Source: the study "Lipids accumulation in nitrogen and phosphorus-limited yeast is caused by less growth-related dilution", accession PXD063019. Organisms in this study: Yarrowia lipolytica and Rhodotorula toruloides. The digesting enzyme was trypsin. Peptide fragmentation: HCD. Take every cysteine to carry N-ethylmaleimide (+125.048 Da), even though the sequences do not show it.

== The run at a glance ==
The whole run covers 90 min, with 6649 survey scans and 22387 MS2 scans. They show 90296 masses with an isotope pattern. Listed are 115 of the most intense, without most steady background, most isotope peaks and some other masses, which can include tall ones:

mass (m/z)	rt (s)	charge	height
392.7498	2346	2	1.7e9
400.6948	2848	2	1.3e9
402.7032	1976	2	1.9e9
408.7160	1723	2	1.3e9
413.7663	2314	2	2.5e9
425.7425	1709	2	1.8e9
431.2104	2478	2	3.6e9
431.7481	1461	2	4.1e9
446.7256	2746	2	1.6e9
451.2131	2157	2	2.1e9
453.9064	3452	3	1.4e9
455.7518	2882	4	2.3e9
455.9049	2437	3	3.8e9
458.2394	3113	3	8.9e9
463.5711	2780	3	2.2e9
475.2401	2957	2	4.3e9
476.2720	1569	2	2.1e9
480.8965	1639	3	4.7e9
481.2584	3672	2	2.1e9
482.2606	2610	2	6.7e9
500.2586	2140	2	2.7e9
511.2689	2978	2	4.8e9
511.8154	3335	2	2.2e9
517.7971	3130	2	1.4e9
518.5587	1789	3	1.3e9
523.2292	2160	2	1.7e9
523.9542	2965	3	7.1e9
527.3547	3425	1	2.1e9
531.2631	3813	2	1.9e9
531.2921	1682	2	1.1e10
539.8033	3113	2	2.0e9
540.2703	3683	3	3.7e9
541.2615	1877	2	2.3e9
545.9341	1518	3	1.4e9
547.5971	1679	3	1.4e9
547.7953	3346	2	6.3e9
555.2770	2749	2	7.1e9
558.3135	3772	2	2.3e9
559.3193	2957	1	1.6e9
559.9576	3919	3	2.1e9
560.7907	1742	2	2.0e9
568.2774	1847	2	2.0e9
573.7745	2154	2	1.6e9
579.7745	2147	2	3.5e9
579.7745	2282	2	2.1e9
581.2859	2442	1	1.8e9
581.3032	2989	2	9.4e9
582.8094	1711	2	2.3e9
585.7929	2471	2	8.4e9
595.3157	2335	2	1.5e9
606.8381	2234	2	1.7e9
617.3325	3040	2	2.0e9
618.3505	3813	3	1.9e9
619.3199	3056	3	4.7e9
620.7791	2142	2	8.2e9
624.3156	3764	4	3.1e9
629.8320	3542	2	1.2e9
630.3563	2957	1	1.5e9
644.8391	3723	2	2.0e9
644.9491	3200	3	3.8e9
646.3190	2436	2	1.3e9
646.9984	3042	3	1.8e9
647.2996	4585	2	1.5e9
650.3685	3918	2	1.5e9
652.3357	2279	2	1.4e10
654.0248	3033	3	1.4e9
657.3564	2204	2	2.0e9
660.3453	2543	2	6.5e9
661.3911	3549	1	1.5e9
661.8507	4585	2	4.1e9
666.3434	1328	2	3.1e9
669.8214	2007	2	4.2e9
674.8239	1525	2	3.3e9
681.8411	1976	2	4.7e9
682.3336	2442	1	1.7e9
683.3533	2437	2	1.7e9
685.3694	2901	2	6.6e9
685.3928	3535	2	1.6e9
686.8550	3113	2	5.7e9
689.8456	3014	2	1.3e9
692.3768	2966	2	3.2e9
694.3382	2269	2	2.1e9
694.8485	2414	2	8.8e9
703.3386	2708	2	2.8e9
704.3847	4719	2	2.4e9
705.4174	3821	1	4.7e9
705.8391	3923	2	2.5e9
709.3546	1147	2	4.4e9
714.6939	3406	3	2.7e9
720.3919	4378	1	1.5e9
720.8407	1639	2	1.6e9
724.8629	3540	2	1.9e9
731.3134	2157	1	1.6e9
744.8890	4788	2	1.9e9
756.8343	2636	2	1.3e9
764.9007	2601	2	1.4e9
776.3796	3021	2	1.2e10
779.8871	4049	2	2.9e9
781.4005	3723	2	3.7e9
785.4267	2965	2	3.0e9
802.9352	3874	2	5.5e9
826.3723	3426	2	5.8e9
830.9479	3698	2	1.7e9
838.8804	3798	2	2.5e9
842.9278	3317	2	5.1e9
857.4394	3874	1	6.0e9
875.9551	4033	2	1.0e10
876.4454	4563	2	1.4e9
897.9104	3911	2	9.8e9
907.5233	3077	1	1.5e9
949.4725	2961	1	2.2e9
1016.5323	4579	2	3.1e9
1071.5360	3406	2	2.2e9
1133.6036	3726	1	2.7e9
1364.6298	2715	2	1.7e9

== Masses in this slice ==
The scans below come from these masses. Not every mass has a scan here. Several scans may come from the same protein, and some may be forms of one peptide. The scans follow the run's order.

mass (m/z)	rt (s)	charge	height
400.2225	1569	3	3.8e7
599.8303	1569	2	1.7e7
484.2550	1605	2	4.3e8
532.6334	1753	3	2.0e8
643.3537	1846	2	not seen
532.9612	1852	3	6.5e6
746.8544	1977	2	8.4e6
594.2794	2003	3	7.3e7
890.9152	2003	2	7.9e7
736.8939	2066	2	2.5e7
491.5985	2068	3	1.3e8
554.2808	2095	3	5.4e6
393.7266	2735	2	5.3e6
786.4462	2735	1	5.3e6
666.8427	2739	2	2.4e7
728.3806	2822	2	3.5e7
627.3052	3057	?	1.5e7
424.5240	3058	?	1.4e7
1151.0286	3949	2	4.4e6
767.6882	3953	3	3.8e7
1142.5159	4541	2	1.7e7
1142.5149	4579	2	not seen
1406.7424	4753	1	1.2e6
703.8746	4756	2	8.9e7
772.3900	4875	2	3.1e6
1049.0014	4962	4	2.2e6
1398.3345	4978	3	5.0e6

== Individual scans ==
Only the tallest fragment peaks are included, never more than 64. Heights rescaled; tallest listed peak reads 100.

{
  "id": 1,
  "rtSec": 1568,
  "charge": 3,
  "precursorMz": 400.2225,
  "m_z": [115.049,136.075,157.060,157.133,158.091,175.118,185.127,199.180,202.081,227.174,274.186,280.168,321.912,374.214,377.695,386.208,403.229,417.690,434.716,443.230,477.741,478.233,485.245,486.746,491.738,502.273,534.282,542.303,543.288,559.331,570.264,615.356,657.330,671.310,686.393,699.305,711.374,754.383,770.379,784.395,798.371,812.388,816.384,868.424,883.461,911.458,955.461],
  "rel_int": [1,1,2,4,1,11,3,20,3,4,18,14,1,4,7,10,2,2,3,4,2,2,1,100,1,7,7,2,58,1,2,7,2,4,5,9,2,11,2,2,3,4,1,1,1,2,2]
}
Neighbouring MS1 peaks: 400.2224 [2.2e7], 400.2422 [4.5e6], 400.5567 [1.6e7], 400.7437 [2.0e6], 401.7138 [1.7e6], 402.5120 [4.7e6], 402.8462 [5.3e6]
Peak identities: {"y1-NH3": 158.091, "y1": 175.118, "a2": 199.180, "internal SN": 202.081, "b2": 227.174, "y2": 274.186, "y4++": 280.168, "y6-NH3++": 377.695, "y6++": 386.208, "y3": 403.229, "y7-NH3++": 434.716, "y7++": 443.230, "y8-H2O++": 477.741, "y8-NH3++": 478.233, "y8++": 486.746, "y9-H2O++": 534.282, "y4-NH3": 542.303, "y9++": 543.288, "y4": 559.331, "y5-NH3": 657.330, "y6-NH3": 754.383, "y7-NH3": 868.424, "y8-NH3": 955.461}
Rank 1: LLSNPDREVR
Estimated confidence: confident

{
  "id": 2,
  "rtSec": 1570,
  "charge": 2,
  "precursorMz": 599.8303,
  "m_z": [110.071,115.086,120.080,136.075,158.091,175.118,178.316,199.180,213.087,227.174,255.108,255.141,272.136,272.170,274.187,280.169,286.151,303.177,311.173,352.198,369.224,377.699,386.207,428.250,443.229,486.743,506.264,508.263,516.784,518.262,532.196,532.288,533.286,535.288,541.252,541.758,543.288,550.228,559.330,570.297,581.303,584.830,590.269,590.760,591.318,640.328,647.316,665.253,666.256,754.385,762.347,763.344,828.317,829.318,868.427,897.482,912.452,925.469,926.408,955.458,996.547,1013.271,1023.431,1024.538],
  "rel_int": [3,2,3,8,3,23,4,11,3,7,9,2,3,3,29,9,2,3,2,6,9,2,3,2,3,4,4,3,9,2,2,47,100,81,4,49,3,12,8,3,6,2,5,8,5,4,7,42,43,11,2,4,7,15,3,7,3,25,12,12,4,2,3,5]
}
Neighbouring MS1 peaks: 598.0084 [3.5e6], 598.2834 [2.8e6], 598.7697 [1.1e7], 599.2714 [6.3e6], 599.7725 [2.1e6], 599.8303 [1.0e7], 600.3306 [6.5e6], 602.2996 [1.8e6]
Same neutral mass as scan 1, in a different charge state and at about the same time. Shared peaks include that scan's b2, y1, y2, y4, y6++, y7++, y8++ and y9++.
Peak identities: {"y1-NH3": 158.091, "y1": 175.118, "a2": 199.180, "b2": 227.174, "y2": 274.187, "y6++": 386.207, "b4": 428.250, "y7++": 443.229, "y8++": 486.743, "y9++": 543.288, "y4": 559.330, "precursor-NH3++": 591.318, "b6": 640.328, "y6-NH3": 754.385, "y7-NH3": 868.427, "b8": 925.469, "y8-NH3": 955.458, "a9": 996.547, "b9": 1024.538}
Rank 1: LLSNPDREVR
Estimated confidence: confident
Probable co-eluting peptide: DRYDDYPPR (2+, m/z 598.77): b2 272.136, y2 272.170, y3 369.224, y4 532.288, b4 550.228, y5 647.316, b5 665.253, b6 828.317

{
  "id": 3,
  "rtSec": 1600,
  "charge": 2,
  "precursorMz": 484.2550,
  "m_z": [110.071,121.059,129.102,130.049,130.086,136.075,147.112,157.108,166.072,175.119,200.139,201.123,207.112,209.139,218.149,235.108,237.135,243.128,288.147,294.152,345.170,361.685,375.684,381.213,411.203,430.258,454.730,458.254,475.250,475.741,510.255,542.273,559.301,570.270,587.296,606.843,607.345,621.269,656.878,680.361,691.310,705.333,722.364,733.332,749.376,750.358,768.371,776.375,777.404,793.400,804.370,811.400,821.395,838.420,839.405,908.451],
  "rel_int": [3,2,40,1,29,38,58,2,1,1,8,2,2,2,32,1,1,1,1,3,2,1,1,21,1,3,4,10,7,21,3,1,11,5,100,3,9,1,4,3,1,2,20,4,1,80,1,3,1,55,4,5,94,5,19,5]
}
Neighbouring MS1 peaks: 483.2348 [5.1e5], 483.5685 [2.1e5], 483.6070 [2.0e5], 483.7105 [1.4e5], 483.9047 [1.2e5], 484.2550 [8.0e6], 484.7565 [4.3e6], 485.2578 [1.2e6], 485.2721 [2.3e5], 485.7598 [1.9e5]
Peak identities: {"y1-H2O": 129.102, "y1-NH3": 130.086, "imm. Y": 136.075, "y1": 147.112, "y2-H2O": 200.139, "y2-NH3": 201.123, "internal YA-CO": 207.112, "y2": 218.149, "internal YA": 235.108, "b2": 288.147, "b5++": 294.152, "b3": 345.170, "b6++": 375.684, "y3": 381.213, "b7++": 411.203, "a4": 430.258, "b4": 458.254, "precursor-H2O++": 475.250, "precursor-NH3++": 475.741, "y4": 510.255, "a5": 559.301, "b5-NH3": 570.270, "b5": 587.296, "y6": 680.361, "a6": 722.364, "b6-NH3": 733.332, "b6": 750.358, "a7": 793.400, "b7-NH3": 804.370, "y7": 811.400, "b7": 821.395}
Rank 1: RMGLEYAK
Estimated confidence: confident

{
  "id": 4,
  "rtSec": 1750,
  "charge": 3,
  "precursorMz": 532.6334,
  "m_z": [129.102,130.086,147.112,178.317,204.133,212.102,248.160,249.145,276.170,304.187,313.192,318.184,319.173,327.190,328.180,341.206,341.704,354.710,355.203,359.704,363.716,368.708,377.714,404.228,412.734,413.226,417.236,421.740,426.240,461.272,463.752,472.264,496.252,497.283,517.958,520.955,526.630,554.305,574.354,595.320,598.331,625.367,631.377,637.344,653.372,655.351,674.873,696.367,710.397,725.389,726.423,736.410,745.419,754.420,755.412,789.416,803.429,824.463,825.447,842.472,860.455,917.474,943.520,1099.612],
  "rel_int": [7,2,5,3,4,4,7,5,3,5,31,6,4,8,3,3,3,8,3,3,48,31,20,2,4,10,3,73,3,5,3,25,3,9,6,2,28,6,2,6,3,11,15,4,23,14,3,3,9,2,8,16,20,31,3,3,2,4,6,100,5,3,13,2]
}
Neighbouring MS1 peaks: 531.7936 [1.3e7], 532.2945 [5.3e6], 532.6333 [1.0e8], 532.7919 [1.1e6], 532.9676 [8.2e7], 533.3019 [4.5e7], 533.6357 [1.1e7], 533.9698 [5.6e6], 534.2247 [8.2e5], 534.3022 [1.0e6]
Peak identities: {"y1-H2O": 129.102, "y1-NH3": 130.086, "y1": 147.112, "internal PN": 212.102, "y2": 248.160, "b4++": 249.145, "b6-H2O++": 318.184, "b6++": 327.190, "b7-H2O++": 368.708, "b7++": 377.714, "y8-H2O++": 412.734, "y8-NH3++": 413.226, "b8-H2O++": 417.236, "y8++": 421.740, "b8++": 426.240, "y4": 461.272, "y9-NH3++": 463.752, "y9++": 472.264, "internal PNGLN": 496.252, "b4": 497.283, "precursor-H2O+++": 526.630, "b5": 554.305, "y5": 574.354, "internal PNGLNV": 595.320, "y6": 631.377, "b6": 653.372, "b13++": 674.873, "b14++": 725.389, "a7": 726.423, "b7-H2O": 736.410, "y7": 745.419, "b7": 754.420, "y8-H2O": 824.463, "y8-NH3": 825.447, "y8": 842.472, "y9": 943.520, "y11": 1099.612}
Rank 1: RKPDGVTPNGLNVTK
Estimated confidence: confident

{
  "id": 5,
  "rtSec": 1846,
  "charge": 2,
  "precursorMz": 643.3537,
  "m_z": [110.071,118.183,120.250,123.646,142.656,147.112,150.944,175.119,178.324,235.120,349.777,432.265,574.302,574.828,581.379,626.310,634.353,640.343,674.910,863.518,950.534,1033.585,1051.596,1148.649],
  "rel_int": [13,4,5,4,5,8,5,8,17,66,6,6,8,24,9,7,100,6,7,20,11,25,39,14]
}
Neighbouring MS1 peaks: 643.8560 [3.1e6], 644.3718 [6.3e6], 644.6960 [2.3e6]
Peak identities: {"imm. H": 110.071, "y1": 175.119, "b2": 235.120, "y8++": 432.265, "y11++": 574.828, "y5": 581.379, "precursor-H2O++": 634.353, "y8": 863.518, "y10-H2O": 1033.585, "y10": 1051.596, "y11": 1148.649}
Rank 1: HPTSPNAPPVIR
Estimated confidence: confident

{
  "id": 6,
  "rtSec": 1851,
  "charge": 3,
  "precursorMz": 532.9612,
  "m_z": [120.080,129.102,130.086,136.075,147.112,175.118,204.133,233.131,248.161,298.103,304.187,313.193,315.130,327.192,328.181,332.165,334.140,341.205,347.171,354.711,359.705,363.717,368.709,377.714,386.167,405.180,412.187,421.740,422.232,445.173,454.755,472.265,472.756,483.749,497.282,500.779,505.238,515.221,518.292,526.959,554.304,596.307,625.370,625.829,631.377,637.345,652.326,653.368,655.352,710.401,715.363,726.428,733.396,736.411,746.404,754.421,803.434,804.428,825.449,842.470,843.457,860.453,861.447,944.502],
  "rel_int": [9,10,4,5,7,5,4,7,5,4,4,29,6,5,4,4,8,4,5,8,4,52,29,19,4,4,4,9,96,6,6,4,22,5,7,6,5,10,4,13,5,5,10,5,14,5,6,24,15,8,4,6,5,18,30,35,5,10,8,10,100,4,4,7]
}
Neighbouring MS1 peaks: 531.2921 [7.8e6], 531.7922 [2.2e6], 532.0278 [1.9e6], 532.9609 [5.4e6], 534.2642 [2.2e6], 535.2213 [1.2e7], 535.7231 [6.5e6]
Relative to scan 4, the neutral mass is about 0.98 Da heavier. Shared peaks include scan 4's b5, b6, b6++, b7, b7++, y1, y2 and y6. Moved by the same mass, divided by the ion's charge: that scan's y7 to 746.404, y8 to 843.457, y8++ to 422.232, y9 to 944.502, y9++ to 472.756.
Peak identities: {"y1-H2O": 129.102, "y1-NH3": 130.086, "y1": 147.112, "y2": 248.161, "b6++": 327.192, "b7-H2O++": 368.709, "b7++": 377.714, "y8++": 422.232, "y9++": 472.756, "b9++": 483.749, "b4": 497.282, "precursor-H2O+++": 526.959, "b5": 554.304, "internal PN(+0.98)GLNV": 596.307, "b12++": 625.829, "y6": 631.377, "b6": 653.368, "a7": 726.428, "b7-H2O": 736.411, "y7": 746.404, "b7": 754.421, "y8-H2O": 825.449, "y8": 843.457, "y9": 944.502}
Rank 1: RKPDGVTPN(+0.98)GLNVTK
Estimated confidence: confident

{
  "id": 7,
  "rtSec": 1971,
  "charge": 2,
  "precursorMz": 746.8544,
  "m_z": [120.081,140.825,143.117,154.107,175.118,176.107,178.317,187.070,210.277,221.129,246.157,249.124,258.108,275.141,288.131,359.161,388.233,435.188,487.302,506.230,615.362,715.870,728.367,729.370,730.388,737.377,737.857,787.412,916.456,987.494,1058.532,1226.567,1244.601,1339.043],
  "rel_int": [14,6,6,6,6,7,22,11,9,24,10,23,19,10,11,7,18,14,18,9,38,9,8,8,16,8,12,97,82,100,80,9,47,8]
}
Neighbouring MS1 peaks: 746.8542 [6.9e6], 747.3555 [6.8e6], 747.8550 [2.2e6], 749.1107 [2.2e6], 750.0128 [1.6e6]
Peak identities: {"imm. F": 120.081, "y1": 175.118, "a2": 221.129, "y2": 246.157, "b2": 249.124, "internal GEA": 258.108, "internal TGEA": 359.161, "y4": 388.233, "b4": 435.188, "y5": 487.302, "b5": 506.230, "y7": 615.362, "y8": 730.388, "precursor-H2O++": 737.857, "y9": 787.412, "y10": 916.456, "y11": 987.494, "y12": 1058.532, "y14": 1244.601}
Rank 1: FTGEAAEGDGAVAAAR
Estimated confidence: confident

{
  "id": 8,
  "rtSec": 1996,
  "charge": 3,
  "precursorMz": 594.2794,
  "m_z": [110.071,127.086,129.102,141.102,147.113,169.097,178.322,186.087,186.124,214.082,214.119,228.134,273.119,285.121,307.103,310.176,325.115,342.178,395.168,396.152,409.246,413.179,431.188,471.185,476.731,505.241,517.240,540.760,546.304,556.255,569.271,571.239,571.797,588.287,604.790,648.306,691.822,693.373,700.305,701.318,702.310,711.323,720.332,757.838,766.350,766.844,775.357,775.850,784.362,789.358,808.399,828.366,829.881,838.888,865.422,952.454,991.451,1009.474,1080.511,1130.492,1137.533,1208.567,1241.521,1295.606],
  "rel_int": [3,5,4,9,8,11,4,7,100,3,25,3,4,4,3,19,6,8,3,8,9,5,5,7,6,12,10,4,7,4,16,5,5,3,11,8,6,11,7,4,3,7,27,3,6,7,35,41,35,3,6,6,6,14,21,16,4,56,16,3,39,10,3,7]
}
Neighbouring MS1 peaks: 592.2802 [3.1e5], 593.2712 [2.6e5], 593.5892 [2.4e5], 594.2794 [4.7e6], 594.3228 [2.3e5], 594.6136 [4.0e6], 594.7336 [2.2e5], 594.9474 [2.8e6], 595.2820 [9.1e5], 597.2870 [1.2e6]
Peak identities: {"imm. H": 110.071, "y1-H2O": 129.102, "y1": 147.113, "internal QG": 186.087, "a2": 186.124, "b2": 214.119, "internal VQ": 228.134, "internal QGS": 273.119, "y2": 310.176, "b3": 342.178, "y3": 409.246, "y8++": 476.731, "y9++": 505.241, "y10++": 540.760, "y4": 546.304, "y11++": 569.271, "y12++": 604.790, "y13++": 648.306, "y14++": 691.822, "y5": 693.373, "b8": 701.318, "y15-H2O++": 711.323, "y15++": 720.332, "y16-H2O++": 775.357, "y16-NH3++": 775.850, "y16++": 784.362, "y6": 808.399, "y7": 865.422, "y8": 952.454, "y9": 1009.474, "y10": 1080.511, "y11": 1137.533, "y12": 1208.567, "y13": 1295.606}
Rank 1: NVQGSSAGAGSGDFHVYK
Estimated confidence: confident

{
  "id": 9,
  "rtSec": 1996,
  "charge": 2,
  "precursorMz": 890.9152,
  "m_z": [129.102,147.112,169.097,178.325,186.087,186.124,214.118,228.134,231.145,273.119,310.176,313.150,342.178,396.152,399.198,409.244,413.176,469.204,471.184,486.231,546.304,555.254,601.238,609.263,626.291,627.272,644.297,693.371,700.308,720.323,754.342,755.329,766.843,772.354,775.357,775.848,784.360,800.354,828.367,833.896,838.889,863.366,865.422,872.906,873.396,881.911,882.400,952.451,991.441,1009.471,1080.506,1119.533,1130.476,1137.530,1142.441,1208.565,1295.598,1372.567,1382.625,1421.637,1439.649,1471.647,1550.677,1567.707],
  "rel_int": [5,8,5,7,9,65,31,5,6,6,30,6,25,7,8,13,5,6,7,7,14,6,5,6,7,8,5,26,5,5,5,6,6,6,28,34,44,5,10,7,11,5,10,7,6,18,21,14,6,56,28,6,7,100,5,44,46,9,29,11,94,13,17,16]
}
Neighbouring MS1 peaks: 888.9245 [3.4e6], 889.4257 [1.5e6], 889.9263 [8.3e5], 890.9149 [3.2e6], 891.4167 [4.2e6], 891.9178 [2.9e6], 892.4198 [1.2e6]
The same neutral mass as scan 8, at another charge and at about the same time. The peaks in common include scan 8's y8, y9, y10, y11, y12, y13, y15++ and y16++.
Peak identities: {"y1-H2O": 129.102, "y1": 147.112, "internal QG": 186.087, "a2": 186.124, "b2": 214.118, "internal VQ": 228.134, "internal QGS": 273.119, "y2": 310.176, "b3": 342.178, "b4": 399.198, "y3": 409.244, "b5-NH3": 469.204, "b5": 486.231, "y4": 546.304, "b6-H2O": 555.254, "b7-H2O": 626.291, "b7-NH3": 627.272, "b7": 644.297, "y5": 693.371, "y15++": 720.323, "b9-H2O": 754.342, "b9-NH3": 755.329, "b9": 772.354, "y16-H2O++": 775.357, "y16-NH3++": 775.848, "y16++": 784.360, "y17++": 833.896, "y7": 865.422, "precursor-H2O++": 881.911, "precursor-NH3++": 882.400, "y8": 952.451, "y9": 1009.471, "y10": 1080.506, "y11": 1137.530, "y12": 1208.565, "y13": 1295.598, "y14": 1382.625, "y15-H2O": 1421.637, "y15": 1439.649, "b16": 1471.647, "y16-NH3": 1550.677, "y16": 1567.707}
Rank 1: NVQGSSAGAGSGDFHVYK
Estimated confidence: confident

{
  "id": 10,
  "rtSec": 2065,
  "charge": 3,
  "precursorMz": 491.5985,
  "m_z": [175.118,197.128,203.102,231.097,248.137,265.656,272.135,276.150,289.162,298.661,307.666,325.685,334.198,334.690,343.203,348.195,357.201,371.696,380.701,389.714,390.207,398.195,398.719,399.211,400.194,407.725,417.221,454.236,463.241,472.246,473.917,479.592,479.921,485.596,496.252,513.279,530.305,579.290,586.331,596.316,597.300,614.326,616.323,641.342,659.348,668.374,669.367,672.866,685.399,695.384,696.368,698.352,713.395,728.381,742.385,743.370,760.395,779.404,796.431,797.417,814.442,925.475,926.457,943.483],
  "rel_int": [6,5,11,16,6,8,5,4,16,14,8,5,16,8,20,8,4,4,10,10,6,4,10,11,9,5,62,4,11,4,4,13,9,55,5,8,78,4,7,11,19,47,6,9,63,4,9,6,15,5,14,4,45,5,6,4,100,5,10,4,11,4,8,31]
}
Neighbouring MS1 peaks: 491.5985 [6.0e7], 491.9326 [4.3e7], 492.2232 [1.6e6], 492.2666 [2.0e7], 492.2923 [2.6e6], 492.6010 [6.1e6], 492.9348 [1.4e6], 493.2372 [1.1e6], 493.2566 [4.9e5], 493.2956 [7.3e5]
Peak identities: {"y1": 175.118, "internal TE-CO": 203.102, "internal TE": 231.097, "b4-H2O++": 248.137, "y4++": 265.656, "y2-NH3": 272.135, "y2": 289.162, "b5-H2O++": 298.661, "b5++": 307.666, "b6-H2O++": 348.195, "b6++": 357.201, "y6-H2O++": 371.696, "y6++": 380.701, "b7-H2O++": 398.719, "b7-NH3++": 399.211, "y3-NH3": 400.194, "b7++": 407.725, "y3": 417.221, "b8-H2O++": 463.241, "b8++": 472.246, "precursor-H2O+++": 485.596, "b4-NH3": 496.252, "b4": 513.279, "y4": 530.305, "a5": 586.331, "b5-H2O": 596.316, "b5-NH3": 597.300, "b5": 614.326, "y10++": 616.323, "y5-H2O": 641.342, "y5": 659.348, "y11++": 672.866, "a6": 685.399, "b6-H2O": 695.384, "b6-NH3": 696.368, "b6": 713.395, "y6-H2O": 742.385, "y6-NH3": 743.370, "y6": 760.395, "b7-H2O": 796.431, "b7-NH3": 797.417, "b7": 814.442, "b8-H2O": 925.475, "b8-NH3": 926.457, "b8": 943.483}
Rank 1: QLRDTVTEIQNR
Estimated confidence: confident

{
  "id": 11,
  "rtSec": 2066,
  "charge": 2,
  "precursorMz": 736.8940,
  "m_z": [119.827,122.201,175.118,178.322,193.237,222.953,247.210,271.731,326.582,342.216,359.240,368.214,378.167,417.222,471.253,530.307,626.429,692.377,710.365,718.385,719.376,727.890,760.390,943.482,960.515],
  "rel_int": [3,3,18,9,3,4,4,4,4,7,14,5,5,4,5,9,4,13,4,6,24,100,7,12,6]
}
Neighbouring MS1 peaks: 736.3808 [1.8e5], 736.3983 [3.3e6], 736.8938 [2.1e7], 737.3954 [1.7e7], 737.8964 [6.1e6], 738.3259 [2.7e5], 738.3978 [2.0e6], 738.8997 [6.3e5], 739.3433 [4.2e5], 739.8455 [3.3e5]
Same neutral mass as scan 10, in a different charge state and at about the same time. Shared peaks include that scan's b8, y1, y3, y4 and y6.
Peak identities: {"y1": 175.118, "y3": 417.222, "y4": 530.307, "precursor-H2O++": 727.890, "y6": 760.390, "b8": 943.482, "y8": 960.515}
Rank 1: QLRDTVTEIQNR
Estimated confidence: fairly confident

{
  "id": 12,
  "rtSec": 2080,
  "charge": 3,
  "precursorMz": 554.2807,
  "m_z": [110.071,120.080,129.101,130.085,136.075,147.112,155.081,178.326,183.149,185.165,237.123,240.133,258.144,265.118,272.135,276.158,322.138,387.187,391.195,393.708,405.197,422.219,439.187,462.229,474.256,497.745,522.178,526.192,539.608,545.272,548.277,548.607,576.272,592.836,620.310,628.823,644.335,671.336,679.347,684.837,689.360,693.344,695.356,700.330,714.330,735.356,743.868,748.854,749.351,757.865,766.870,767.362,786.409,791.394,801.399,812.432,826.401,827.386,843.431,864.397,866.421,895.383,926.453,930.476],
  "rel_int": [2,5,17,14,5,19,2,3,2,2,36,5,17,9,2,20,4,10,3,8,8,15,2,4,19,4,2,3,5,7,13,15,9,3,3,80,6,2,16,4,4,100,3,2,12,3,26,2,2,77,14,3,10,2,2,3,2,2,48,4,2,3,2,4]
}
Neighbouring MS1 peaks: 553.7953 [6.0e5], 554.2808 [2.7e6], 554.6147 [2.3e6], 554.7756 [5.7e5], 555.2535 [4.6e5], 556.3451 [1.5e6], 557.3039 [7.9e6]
Peak identities: {"imm. F": 120.080, "y1-H2O": 129.101, "y1-NH3": 130.085, "y1": 147.112, "y2-H2O": 258.144, "b2": 272.135, "y2": 276.158, "y3-H2O": 387.187, "y3": 405.197, "b8++": 474.256, "precursor-H2O+++": 548.277, "precursor-NH3+++": 548.607, "b11-NH3++": 620.310, "b11++": 628.823, "b6": 644.335, "b12-NH3++": 684.837, "b12++": 693.344, "y12++": 695.356, "y6": 714.330, "y13-H2O++": 743.868, "b13-H2O++": 748.854, "b13-NH3++": 749.351, "b13++": 757.865, "b8-NH3": 930.476}
Rank 1: RDVTTAFRPPDEEK
Estimated confidence: confident

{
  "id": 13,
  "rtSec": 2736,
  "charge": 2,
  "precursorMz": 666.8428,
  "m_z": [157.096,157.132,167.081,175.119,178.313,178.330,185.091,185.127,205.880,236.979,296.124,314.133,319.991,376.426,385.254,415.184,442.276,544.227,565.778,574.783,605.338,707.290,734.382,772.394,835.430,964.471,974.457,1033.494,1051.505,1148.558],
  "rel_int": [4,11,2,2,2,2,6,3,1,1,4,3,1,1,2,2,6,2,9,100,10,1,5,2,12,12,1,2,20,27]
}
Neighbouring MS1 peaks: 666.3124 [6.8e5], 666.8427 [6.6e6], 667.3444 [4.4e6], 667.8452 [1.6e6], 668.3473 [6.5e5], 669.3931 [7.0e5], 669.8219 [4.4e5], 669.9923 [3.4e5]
Peak identities: {"internal PS-CO": 157.096, "a2": 157.132, "internal PS-H2O": 167.081, "y1": 175.119, "internal PS": 185.091, "b2": 185.127, "internal PSE-H2O": 296.124, "internal PSE": 314.133, "y3": 385.254, "internal PSET": 415.184, "y4": 442.276, "internal PSETE": 544.227, "y10-H2O++": 565.778, "y10++": 574.783, "y5": 605.338, "internal PSETEY": 707.290, "y6": 734.382, "y7": 835.430, "y8": 964.471, "y9-H2O": 1033.494, "y9": 1051.505, "y10": 1148.558}
Rank 1: AIPSETEYGPIR
Estimated confidence: confident

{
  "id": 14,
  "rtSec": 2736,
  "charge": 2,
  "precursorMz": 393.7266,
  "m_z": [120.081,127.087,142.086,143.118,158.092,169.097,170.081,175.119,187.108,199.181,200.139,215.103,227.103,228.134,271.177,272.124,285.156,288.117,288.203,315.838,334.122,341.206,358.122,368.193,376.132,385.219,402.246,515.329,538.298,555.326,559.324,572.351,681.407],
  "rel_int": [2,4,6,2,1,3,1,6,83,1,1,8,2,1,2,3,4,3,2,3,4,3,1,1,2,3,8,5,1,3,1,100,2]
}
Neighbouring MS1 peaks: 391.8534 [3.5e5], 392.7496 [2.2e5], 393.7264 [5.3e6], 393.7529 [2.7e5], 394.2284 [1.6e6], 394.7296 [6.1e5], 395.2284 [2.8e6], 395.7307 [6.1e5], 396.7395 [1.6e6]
Peak identities: {"y1-NH3": 158.092, "y1": 175.119, "a2": 187.108, "internal LN-CO": 200.139, "b2": 215.103, "internal LN": 228.134, "y2-NH3": 271.177, "b3": 272.124, "internal GLN": 285.156, "y2": 288.203, "y3": 402.246, "y4": 515.329, "y5-NH3": 555.326, "y5": 572.351}
Rank 1: DVGLNLR
Estimated confidence: fairly confident

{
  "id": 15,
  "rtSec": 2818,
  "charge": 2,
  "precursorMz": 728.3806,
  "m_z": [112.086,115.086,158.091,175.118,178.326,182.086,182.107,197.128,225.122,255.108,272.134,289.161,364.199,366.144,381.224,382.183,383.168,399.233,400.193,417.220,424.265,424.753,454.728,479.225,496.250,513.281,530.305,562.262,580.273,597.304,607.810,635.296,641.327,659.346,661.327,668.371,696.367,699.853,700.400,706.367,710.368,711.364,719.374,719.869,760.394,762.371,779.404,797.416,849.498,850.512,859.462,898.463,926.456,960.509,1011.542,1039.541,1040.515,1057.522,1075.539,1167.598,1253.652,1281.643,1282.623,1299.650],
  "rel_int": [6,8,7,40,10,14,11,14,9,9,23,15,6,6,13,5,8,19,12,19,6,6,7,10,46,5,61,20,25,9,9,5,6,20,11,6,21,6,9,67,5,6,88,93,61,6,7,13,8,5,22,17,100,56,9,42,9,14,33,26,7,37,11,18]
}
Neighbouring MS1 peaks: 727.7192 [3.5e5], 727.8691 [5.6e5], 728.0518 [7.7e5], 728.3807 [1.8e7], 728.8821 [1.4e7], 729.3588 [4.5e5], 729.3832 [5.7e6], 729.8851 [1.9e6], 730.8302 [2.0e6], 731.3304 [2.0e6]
Compared with scan 11, this peptide measures about 17.03 Da lighter. Recurring here: scan 11's y1, y3, y4, y6 and y8. Shifted by that mass: that scan's b8 to 926.456.
Peak identities: {"imm. R-NH3": 112.086, "y1-NH3": 158.091, "y1": 175.118, "a2": 197.128, "b2": 225.122, "y2-NH3": 272.134, "y2": 289.161, "b3-NH3": 364.199, "b3": 381.224, "y3-NH3": 400.193, "y3": 417.220, "b8-H2O++": 454.728, "b4-NH3": 479.225, "b4": 496.250, "y4-NH3": 513.281, "y4": 530.305, "b5-NH3": 580.273, "b5": 597.304, "y10-NH3++": 607.810, "b11++": 641.327, "y5": 659.346, "a6": 668.371, "b6": 696.367, "precursor-H2O++": 719.374, "precursor-NH3++": 719.869, "y6": 760.394, "b7-H2O": 779.404, "b7": 797.416, "y7": 859.462, "a8": 898.463, "b8": 926.456, "y8": 960.509, "a9": 1011.542, "b9": 1039.541, "y9-H2O": 1057.522, "y9": 1075.539, "b10": 1167.598, "a11": 1253.652, "b11": 1281.643}
Rank 1: (-17.03)-QLRDTVTEIQNR
Estimated confidence: confident

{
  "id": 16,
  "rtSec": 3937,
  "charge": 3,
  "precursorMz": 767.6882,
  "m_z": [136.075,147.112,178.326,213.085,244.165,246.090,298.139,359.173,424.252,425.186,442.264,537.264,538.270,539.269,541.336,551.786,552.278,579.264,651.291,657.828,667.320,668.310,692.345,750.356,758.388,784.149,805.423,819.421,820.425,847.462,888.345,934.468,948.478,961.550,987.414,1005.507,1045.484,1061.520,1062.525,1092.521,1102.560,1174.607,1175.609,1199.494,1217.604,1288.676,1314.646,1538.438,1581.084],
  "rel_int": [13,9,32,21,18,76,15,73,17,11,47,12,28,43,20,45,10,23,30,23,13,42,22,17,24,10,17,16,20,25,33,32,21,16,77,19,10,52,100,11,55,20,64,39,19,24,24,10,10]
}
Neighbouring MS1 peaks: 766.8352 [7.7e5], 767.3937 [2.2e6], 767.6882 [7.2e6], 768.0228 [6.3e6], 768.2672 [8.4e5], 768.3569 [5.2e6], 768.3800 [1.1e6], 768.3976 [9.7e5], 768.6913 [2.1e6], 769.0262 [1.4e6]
Peak identities: {"imm. Y": 136.075, "y1": 147.112, "internal PAE": 298.139, "y10++": 551.786, "y5": 579.264, "y12++": 657.828, "y6": 692.345, "y7": 805.423, "b8": 888.345, "y8": 934.468, "b9": 987.414, "y9": 1005.507, "y10": 1102.560, "b11": 1199.494, "y12": 1314.646}
Rank 1: YNGEHGTEVPDPAELLSTEDK
Estimated confidence: confident

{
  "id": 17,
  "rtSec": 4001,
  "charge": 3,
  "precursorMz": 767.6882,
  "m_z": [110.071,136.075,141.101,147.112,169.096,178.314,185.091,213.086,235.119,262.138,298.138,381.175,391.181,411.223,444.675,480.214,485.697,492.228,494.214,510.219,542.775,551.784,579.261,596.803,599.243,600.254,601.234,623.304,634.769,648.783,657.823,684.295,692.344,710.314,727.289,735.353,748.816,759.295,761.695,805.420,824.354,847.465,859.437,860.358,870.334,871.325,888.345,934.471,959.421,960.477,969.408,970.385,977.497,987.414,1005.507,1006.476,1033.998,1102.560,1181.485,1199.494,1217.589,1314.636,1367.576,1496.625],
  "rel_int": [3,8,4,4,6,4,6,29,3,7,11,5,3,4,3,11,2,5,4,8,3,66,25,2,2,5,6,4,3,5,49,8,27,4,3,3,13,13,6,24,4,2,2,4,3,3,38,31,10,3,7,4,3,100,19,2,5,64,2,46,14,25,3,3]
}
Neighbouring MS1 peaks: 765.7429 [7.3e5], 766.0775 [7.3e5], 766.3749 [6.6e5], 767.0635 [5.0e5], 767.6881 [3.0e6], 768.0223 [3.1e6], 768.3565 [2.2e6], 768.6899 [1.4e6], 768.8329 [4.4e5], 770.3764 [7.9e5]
The same precursor as scan 16. The peaks in common include scan 16's y6, y7, y8, y9, y10, y10++, y12 and y12++.
Peak identities: {"imm. H": 110.071, "imm. Y": 136.075, "internal PA-CO": 141.101, "y1": 147.112, "internal PA": 169.096, "internal PD-CO": 185.091, "internal PD": 213.086, "y2": 262.138, "internal PAE": 298.138, "internal PDPA": 381.175, "y3": 391.181, "internal PAEL": 411.223, "b8++": 444.675, "b9-NH3++": 485.697, "y4": 492.228, "b9++": 494.214, "internal PDPAE": 510.219, "y10-H2O++": 542.775, "y10++": 551.784, "y5": 579.261, "b11++": 600.254, "b5": 601.234, "internal PDPAEL": 623.304, "b12++": 648.783, "y12++": 657.823, "b13++": 684.295, "y6": 692.344, "b14++": 748.816, "y7": 805.420, "b8-H2O": 870.334, "b8-NH3": 871.325, "b8": 888.345, "y8": 934.471, "a9": 959.421, "b9-H2O": 969.408, "b9-NH3": 970.385, "b9": 987.414, "y9": 1005.507, "y10": 1102.560, "b11-H2O": 1181.485, "b11": 1199.494, "y11": 1217.589, "y12": 1314.636, "b13": 1367.576, "b14": 1496.625}
Rank 1: YNGEHGTEVPDPAELLSTEDK
Estimated confidence: confident

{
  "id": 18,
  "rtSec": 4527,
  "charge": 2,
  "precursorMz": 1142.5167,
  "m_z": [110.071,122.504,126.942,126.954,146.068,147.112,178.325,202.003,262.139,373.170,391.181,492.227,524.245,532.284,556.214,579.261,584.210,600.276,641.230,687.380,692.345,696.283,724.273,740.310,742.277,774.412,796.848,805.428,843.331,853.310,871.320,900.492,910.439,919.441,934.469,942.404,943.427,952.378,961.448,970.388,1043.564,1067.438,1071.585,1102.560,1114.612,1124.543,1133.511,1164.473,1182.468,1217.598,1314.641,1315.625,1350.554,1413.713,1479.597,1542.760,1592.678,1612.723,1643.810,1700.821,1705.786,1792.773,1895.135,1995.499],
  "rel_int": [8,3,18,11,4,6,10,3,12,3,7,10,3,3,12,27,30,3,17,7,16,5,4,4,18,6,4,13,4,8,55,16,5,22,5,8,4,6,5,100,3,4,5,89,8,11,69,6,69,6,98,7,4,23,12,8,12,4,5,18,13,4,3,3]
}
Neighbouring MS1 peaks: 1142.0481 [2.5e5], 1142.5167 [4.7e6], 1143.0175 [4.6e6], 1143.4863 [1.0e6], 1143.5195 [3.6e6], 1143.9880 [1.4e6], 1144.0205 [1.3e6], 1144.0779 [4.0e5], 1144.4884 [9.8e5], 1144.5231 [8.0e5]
Relative to scan 16, this peptide measures about 17.02 Da lighter. Recurring here: that scan's y1, y5, y6, y7, y8, y10 and y12. Shifted by that mass: that scan's b8 to 871.320, b9 to 970.388, b11 to 1182.468.
Peak identities: {"imm. H": 110.071, "y1": 147.112, "y2": 262.139, "y3-H2O": 373.170, "y3": 391.181, "y4": 492.227, "a5": 556.214, "y5": 579.261, "b5": 584.210, "b6": 641.230, "y6": 692.345, "b7-H2O": 724.273, "b14++": 740.310, "b7": 742.277, "b15++": 796.848, "y7": 805.428, "a8": 843.331, "b8-H2O": 853.310, "b8": 871.320, "y17-H2O++": 910.439, "y17++": 919.441, "y8": 934.469, "b9-H2O": 952.378, "b9": 970.388, "b10": 1067.438, "y10": 1102.560, "precursor-H2O++": 1133.511, "b11": 1182.468, "y11": 1217.598, "y12": 1314.641, "b13": 1350.554, "y13": 1413.713, "b14": 1479.597, "y14": 1542.760, "b15": 1592.678, "y15": 1643.810, "y16": 1700.821, "b16": 1705.786}
Rank 1: YN(-17.03)GEHGTEVPDPAELLSTEDK
Estimated confidence: leaning

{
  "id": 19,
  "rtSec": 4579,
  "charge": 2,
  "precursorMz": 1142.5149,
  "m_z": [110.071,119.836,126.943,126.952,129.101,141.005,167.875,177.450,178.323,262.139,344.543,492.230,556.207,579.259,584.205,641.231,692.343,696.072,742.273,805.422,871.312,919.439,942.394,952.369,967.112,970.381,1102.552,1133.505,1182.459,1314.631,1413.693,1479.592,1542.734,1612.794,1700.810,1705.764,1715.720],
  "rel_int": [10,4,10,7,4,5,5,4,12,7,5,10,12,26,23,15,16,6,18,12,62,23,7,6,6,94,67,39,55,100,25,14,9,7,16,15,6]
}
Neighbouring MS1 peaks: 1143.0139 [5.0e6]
Compared with scan 16, this peptide measures about 17.03 Da lighter. Shared peaks include that scan's y5, y6, y7, y10 and y12. Shifted by that mass: scan 16's b8 to 871.312, b9 to 970.381, b11 to 1182.459.
Peak identities: {"imm. H": 110.071, "y1-H2O": 129.101, "y2": 262.139, "y4": 492.230, "a5": 556.207, "y5": 579.259, "b5": 584.205, "b6": 641.231, "y6": 692.343, "b7": 742.273, "y7": 805.422, "b8": 871.312, "y17++": 919.439, "a9": 942.394, "b9-H2O": 952.369, "b9": 970.381, "y10": 1102.552, "precursor-H2O++": 1133.505, "b11": 1182.459, "y12": 1314.631, "y13": 1413.693, "b14": 1479.592, "y14": 1542.734, "y16": 1700.810, "b16": 1705.764}
Rank 1: YN(-17.03)GEHGTEVPDPAELLSTEDK
Estimated confidence: leaning

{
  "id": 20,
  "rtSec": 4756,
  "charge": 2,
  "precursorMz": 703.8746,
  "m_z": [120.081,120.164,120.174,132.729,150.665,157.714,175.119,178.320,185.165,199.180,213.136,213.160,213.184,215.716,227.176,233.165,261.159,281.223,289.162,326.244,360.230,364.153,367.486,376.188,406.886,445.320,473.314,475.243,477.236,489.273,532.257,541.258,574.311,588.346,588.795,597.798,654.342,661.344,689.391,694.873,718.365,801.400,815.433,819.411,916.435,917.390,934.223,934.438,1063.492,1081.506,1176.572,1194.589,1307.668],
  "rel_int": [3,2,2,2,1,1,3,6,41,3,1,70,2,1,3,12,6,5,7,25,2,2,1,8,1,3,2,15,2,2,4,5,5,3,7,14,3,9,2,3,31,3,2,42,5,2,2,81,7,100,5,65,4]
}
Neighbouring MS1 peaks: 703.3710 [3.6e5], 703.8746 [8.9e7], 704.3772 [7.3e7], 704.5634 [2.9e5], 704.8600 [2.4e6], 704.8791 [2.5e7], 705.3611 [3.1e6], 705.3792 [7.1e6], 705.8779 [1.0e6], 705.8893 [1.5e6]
Peak identities: {"imm. F": 120.081, "y1": 175.119, "a2": 185.165, "internal LL-CO": 199.180, "b2": 213.160, "internal LL": 227.176, "internal LF-CO": 233.165, "internal LF": 261.159, "y2": 289.162, "b3": 326.244, "internal FDT": 364.153, "internal LFD": 376.188, "a4": 445.320, "b4": 473.314, "y3": 475.243, "internal LFDT": 477.236, "internal LLFD": 489.273, "y9-H2O++": 532.257, "y9++": 541.258, "y4": 574.311, "b5": 588.346, "y10-H2O++": 588.795, "y10++": 597.798, "y11++": 654.342, "y5": 661.344, "b6": 689.391, "precursor-H2O++": 694.873, "y6": 718.365, "y7-H2O": 801.400, "b8-H2O": 815.433, "y7": 819.411, "y8-H2O": 916.435, "y8": 934.438, "y9-H2O": 1063.492, "y9": 1081.506, "y10-H2O": 1176.572, "y10": 1194.589, "y11": 1307.668}
Rank 1: VLLFDTGSVWNR
Estimated confidence: confident

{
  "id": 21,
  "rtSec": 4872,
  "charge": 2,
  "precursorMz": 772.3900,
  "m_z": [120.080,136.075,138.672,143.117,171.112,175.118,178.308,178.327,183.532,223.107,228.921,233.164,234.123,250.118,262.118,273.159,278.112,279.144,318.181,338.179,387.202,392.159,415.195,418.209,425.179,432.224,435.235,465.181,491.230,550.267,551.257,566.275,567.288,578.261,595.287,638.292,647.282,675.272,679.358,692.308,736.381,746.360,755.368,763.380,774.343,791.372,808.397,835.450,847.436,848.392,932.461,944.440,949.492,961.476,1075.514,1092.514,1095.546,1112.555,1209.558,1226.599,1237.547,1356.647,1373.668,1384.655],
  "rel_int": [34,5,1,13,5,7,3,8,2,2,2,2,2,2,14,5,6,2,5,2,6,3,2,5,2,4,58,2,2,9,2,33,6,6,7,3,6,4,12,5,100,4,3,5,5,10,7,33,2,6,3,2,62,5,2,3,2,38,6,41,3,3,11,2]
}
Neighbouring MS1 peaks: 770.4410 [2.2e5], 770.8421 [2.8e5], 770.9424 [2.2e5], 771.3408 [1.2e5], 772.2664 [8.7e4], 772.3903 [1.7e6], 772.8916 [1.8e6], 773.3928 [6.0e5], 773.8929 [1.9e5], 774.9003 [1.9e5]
Peak identities: {"imm. F": 120.080, "imm. Y": 136.075, "a2": 143.117, "b2": 171.112, "y1": 175.118, "internal FN-CO": 234.123, "internal NY-CO": 250.118, "internal FN": 262.118, "internal NY": 278.112, "b3": 318.181, "y2": 338.179, "internal NYN": 392.159, "b4-NH3": 415.195, "y3-NH3": 418.209, "internal FNY": 425.179, "b4": 432.224, "y3": 435.235, "y4": 566.275, "b5-NH3": 578.261, "b5": 595.287, "y5": 679.358, "b6-NH3": 692.308, "y6": 736.381, "precursor-H2O++": 763.380, "b7-NH3": 791.372, "b7": 808.397, "y7": 835.450, "b8-NH3": 848.392, "y8-NH3": 932.461, "y8": 949.492, "b9-NH3": 961.476, "b10-NH3": 1092.514, "y9": 1112.555, "y10": 1226.599, "y11-NH3": 1356.647, "y11": 1373.668}
Rank 1: GLFNYNVGLMPYR
Estimated confidence: confident

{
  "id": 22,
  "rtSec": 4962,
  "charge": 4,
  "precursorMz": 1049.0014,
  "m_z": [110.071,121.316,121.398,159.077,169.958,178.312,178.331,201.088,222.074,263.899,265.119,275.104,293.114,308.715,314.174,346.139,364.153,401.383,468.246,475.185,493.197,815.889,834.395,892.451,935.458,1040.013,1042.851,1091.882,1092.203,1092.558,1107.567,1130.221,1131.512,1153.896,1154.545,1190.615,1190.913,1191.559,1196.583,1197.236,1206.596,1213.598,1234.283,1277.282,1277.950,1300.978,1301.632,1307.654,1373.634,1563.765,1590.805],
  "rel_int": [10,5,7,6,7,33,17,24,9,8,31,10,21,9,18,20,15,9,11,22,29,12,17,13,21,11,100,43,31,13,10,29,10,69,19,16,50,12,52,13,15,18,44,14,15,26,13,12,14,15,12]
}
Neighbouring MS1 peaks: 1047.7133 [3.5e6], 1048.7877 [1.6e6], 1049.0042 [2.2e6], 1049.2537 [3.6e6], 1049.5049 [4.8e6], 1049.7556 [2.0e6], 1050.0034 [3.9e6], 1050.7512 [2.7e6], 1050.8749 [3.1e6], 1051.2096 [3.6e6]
Peak identities: {"imm. H": 110.071, "internal TG": 159.077, "internal AE": 201.088, "a2": 265.119, "b2-H2O": 275.104, "b2": 293.114, "internal AEL": 314.174, "b3-H2O": 346.139, "b3": 364.153, "y4": 468.246, "b4-H2O": 475.185, "b4": 493.197, "y15++": 815.889, "y8": 834.395, "y9": 935.458, "y29+++": 1042.851, "y30+++": 1091.882, "y20++": 1107.567, "y31+++": 1130.221, "y32+++": 1153.896, "y33+++": 1196.583, "y12": 1206.596, "y22++": 1213.598, "y34+++": 1234.283, "y35+++": 1277.282, "y36+++": 1300.978, "y13": 1307.654, "y29++": 1563.765}
Rank 1: EYAELQADFPPHVQAAPDENNLLHWTGTITGPPDSAYK
Estimated confidence: fairly confident

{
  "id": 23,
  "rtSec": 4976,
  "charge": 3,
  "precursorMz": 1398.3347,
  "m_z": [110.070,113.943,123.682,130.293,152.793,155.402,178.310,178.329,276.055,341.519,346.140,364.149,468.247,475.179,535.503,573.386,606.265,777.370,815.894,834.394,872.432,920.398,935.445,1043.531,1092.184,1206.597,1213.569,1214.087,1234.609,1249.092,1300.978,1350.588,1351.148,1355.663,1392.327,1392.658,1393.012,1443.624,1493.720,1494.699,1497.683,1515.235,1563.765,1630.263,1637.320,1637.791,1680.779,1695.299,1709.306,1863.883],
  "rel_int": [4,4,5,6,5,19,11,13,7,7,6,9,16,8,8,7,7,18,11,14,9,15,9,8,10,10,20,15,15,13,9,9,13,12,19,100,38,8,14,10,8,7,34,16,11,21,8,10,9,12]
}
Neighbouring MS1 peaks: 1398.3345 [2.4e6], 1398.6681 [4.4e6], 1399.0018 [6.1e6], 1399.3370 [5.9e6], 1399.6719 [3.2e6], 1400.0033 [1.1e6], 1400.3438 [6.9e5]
Same neutral mass as scan 22, in a different charge state and at about the same time. Shared peaks include scan 22's b3, y4, y8, y9, y12, y15++ and y29++.
Peak identities: {"imm. H": 110.070, "b3-H2O": 346.140, "b3": 364.149, "y4": 468.247, "b4-H2O": 475.179, "b5": 606.265, "y7": 777.370, "y15++": 815.894, "y8": 834.394, "y16++": 872.432, "b8": 920.398, "y9": 935.445, "y12": 1206.597, "y22++": 1213.569, "y23++": 1249.092, "precursor-H2O+++": 1392.327, "precursor-NH3+++": 1392.658, "y14": 1493.720, "b13": 1497.683, "y28++": 1515.235, "y29++": 1563.765, "y30++": 1637.320}
Rank 1: EYAELQADFPPHVQAAPDENNLLHWTGTITGPPDSAYK
Estimated confidence: fairly confident

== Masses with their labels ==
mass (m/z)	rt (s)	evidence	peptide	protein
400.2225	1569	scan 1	LLSNPDREVR	DUF1168 domain protein (A0A2T0AEU8)
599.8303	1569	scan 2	LLSNPDREVR	DUF1168 domain protein (A0A2T0AEU8)
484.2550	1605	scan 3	RMGLEYAK	Glycogen [starch] synthase (A0A2T0A2L6)
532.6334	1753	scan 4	RKPDGVTPNGLNVTK	Glycogen [starch] synthase (A0A2T0A2L6)
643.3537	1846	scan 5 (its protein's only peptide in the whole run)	HPTSPNAPPVIR	Uncharacterized protein (A0A0K3CH04) (rests on one peptide)
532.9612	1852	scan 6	RKPDGVTPN(+0.98)GLNVTK	Glycogen [starch] synthase (A0A2T0A2L6)
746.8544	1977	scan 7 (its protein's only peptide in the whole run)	FTGEAAEGDGAVAAAR	Proteophosphoglycan ppg4 (A0A0K3CG42) (rests on one peptide)
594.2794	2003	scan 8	NVQGSSAGAGSGDFHVYK	DUF1168 domain protein (A0A2T0AEU8)
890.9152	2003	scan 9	NVQGSSAGAGSGDFHVYK	DUF1168 domain protein (A0A2T0AEU8)
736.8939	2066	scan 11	QLRDTVTEIQNR	Glycogen [starch] synthase (A0A2T0A2L6)
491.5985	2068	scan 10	QLRDTVTEIQNR	Glycogen [starch] synthase (A0A2T0A2L6)
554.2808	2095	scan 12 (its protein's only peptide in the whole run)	RDVTTAFRPPDEEK	Proteophosphoglycan ppg4 (A0A0K3CPK0) (rests on one peptide)
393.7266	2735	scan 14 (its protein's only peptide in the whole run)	DVGLNLR	non-specific serine/threonine protein kinase (A0A061B6L4) (rests on one peptide)
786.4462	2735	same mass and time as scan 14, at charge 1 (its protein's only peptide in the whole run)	DVGLNLR	non-specific serine/threonine protein kinase (A0A061B6L4) (rests on one peptide)
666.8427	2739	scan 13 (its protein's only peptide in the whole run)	AIPSETEYGPIR	BY PROTMAP: gi|472585087|gb|EMS22653.1| aminoglycoside phosphotransferase [Rhodosporidium toruloides NP11] gi|647403409|emb|CDR49537.1| RHTO0S27e01772g1_1 [Rhodosporidium toruloides] (A0A0K3CFH3) (rests on one peptide)
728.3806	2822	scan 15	(-17.03)-QLRDTVTEIQNR	Glycogen [starch] synthase (A0A2T0A2L6)
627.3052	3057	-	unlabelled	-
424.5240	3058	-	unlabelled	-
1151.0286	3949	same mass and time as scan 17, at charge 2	YNGEHGTEVPDPAELLSTEDK	Glycogen [starch] synthase (A0A2T0A2L6)
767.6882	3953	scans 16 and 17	YNGEHGTEVPDPAELLSTEDK	Glycogen [starch] synthase (A0A2T0A2L6)
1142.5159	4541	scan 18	YN(-17.03)GEHGTEVPDPAELLSTEDK (uncertain)	Glycogen [starch] synthase (A0A2T0A2L6), if the peptide is right
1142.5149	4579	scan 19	YN(-17.03)GEHGTEVPDPAELLSTEDK (uncertain)	Glycogen [starch] synthase (A0A2T0A2L6), if the peptide is right
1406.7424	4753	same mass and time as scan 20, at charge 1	VLLFDTGSVWNR	Glycogen [starch] synthase (A0A2T0A2L6)
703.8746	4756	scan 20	VLLFDTGSVWNR	Glycogen [starch] synthase (A0A2T0A2L6)
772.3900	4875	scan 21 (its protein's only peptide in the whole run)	GLFNYNVGLMPYR	Diacylglycerol O-acyltransferase (A0A0K3CJX4) (rests on one peptide)
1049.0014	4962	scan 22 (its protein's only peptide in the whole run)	EYAELQADFPPHVQAAPDENNLLHWTGTITGPPDSAYK	E2 ubiquitin-conjugating enzyme (A0A2T0A7K9) (rests on one peptide)
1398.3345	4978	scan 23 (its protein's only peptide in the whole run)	EYAELQADFPPHVQAAPDENNLLHWTGTITGPPDSAYK	E2 ubiquitin-conjugating enzyme (A0A2T0A7K9) (rests on one peptide)

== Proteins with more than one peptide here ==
- Scans 1, 2, 8 and 9: 2 peptides of DUF1168 domain protein (AAT19DRAFT_11936, A0A2T0AEU8). These scans cover residues 32-41 and 63-80 of its 306 residues.
- Scans 3, 4, 6, 10, 11, 15, 16, 17 and 20: 5 peptides of Glycogen [starch] synthase (AAT19DRAFT_9596, A0A2T0A2L6). These scans cover residues 114-125, 271-285, 387-398, 410-430 and 605-612 of its 755 residues. Scans 18 and 19 may belong here too.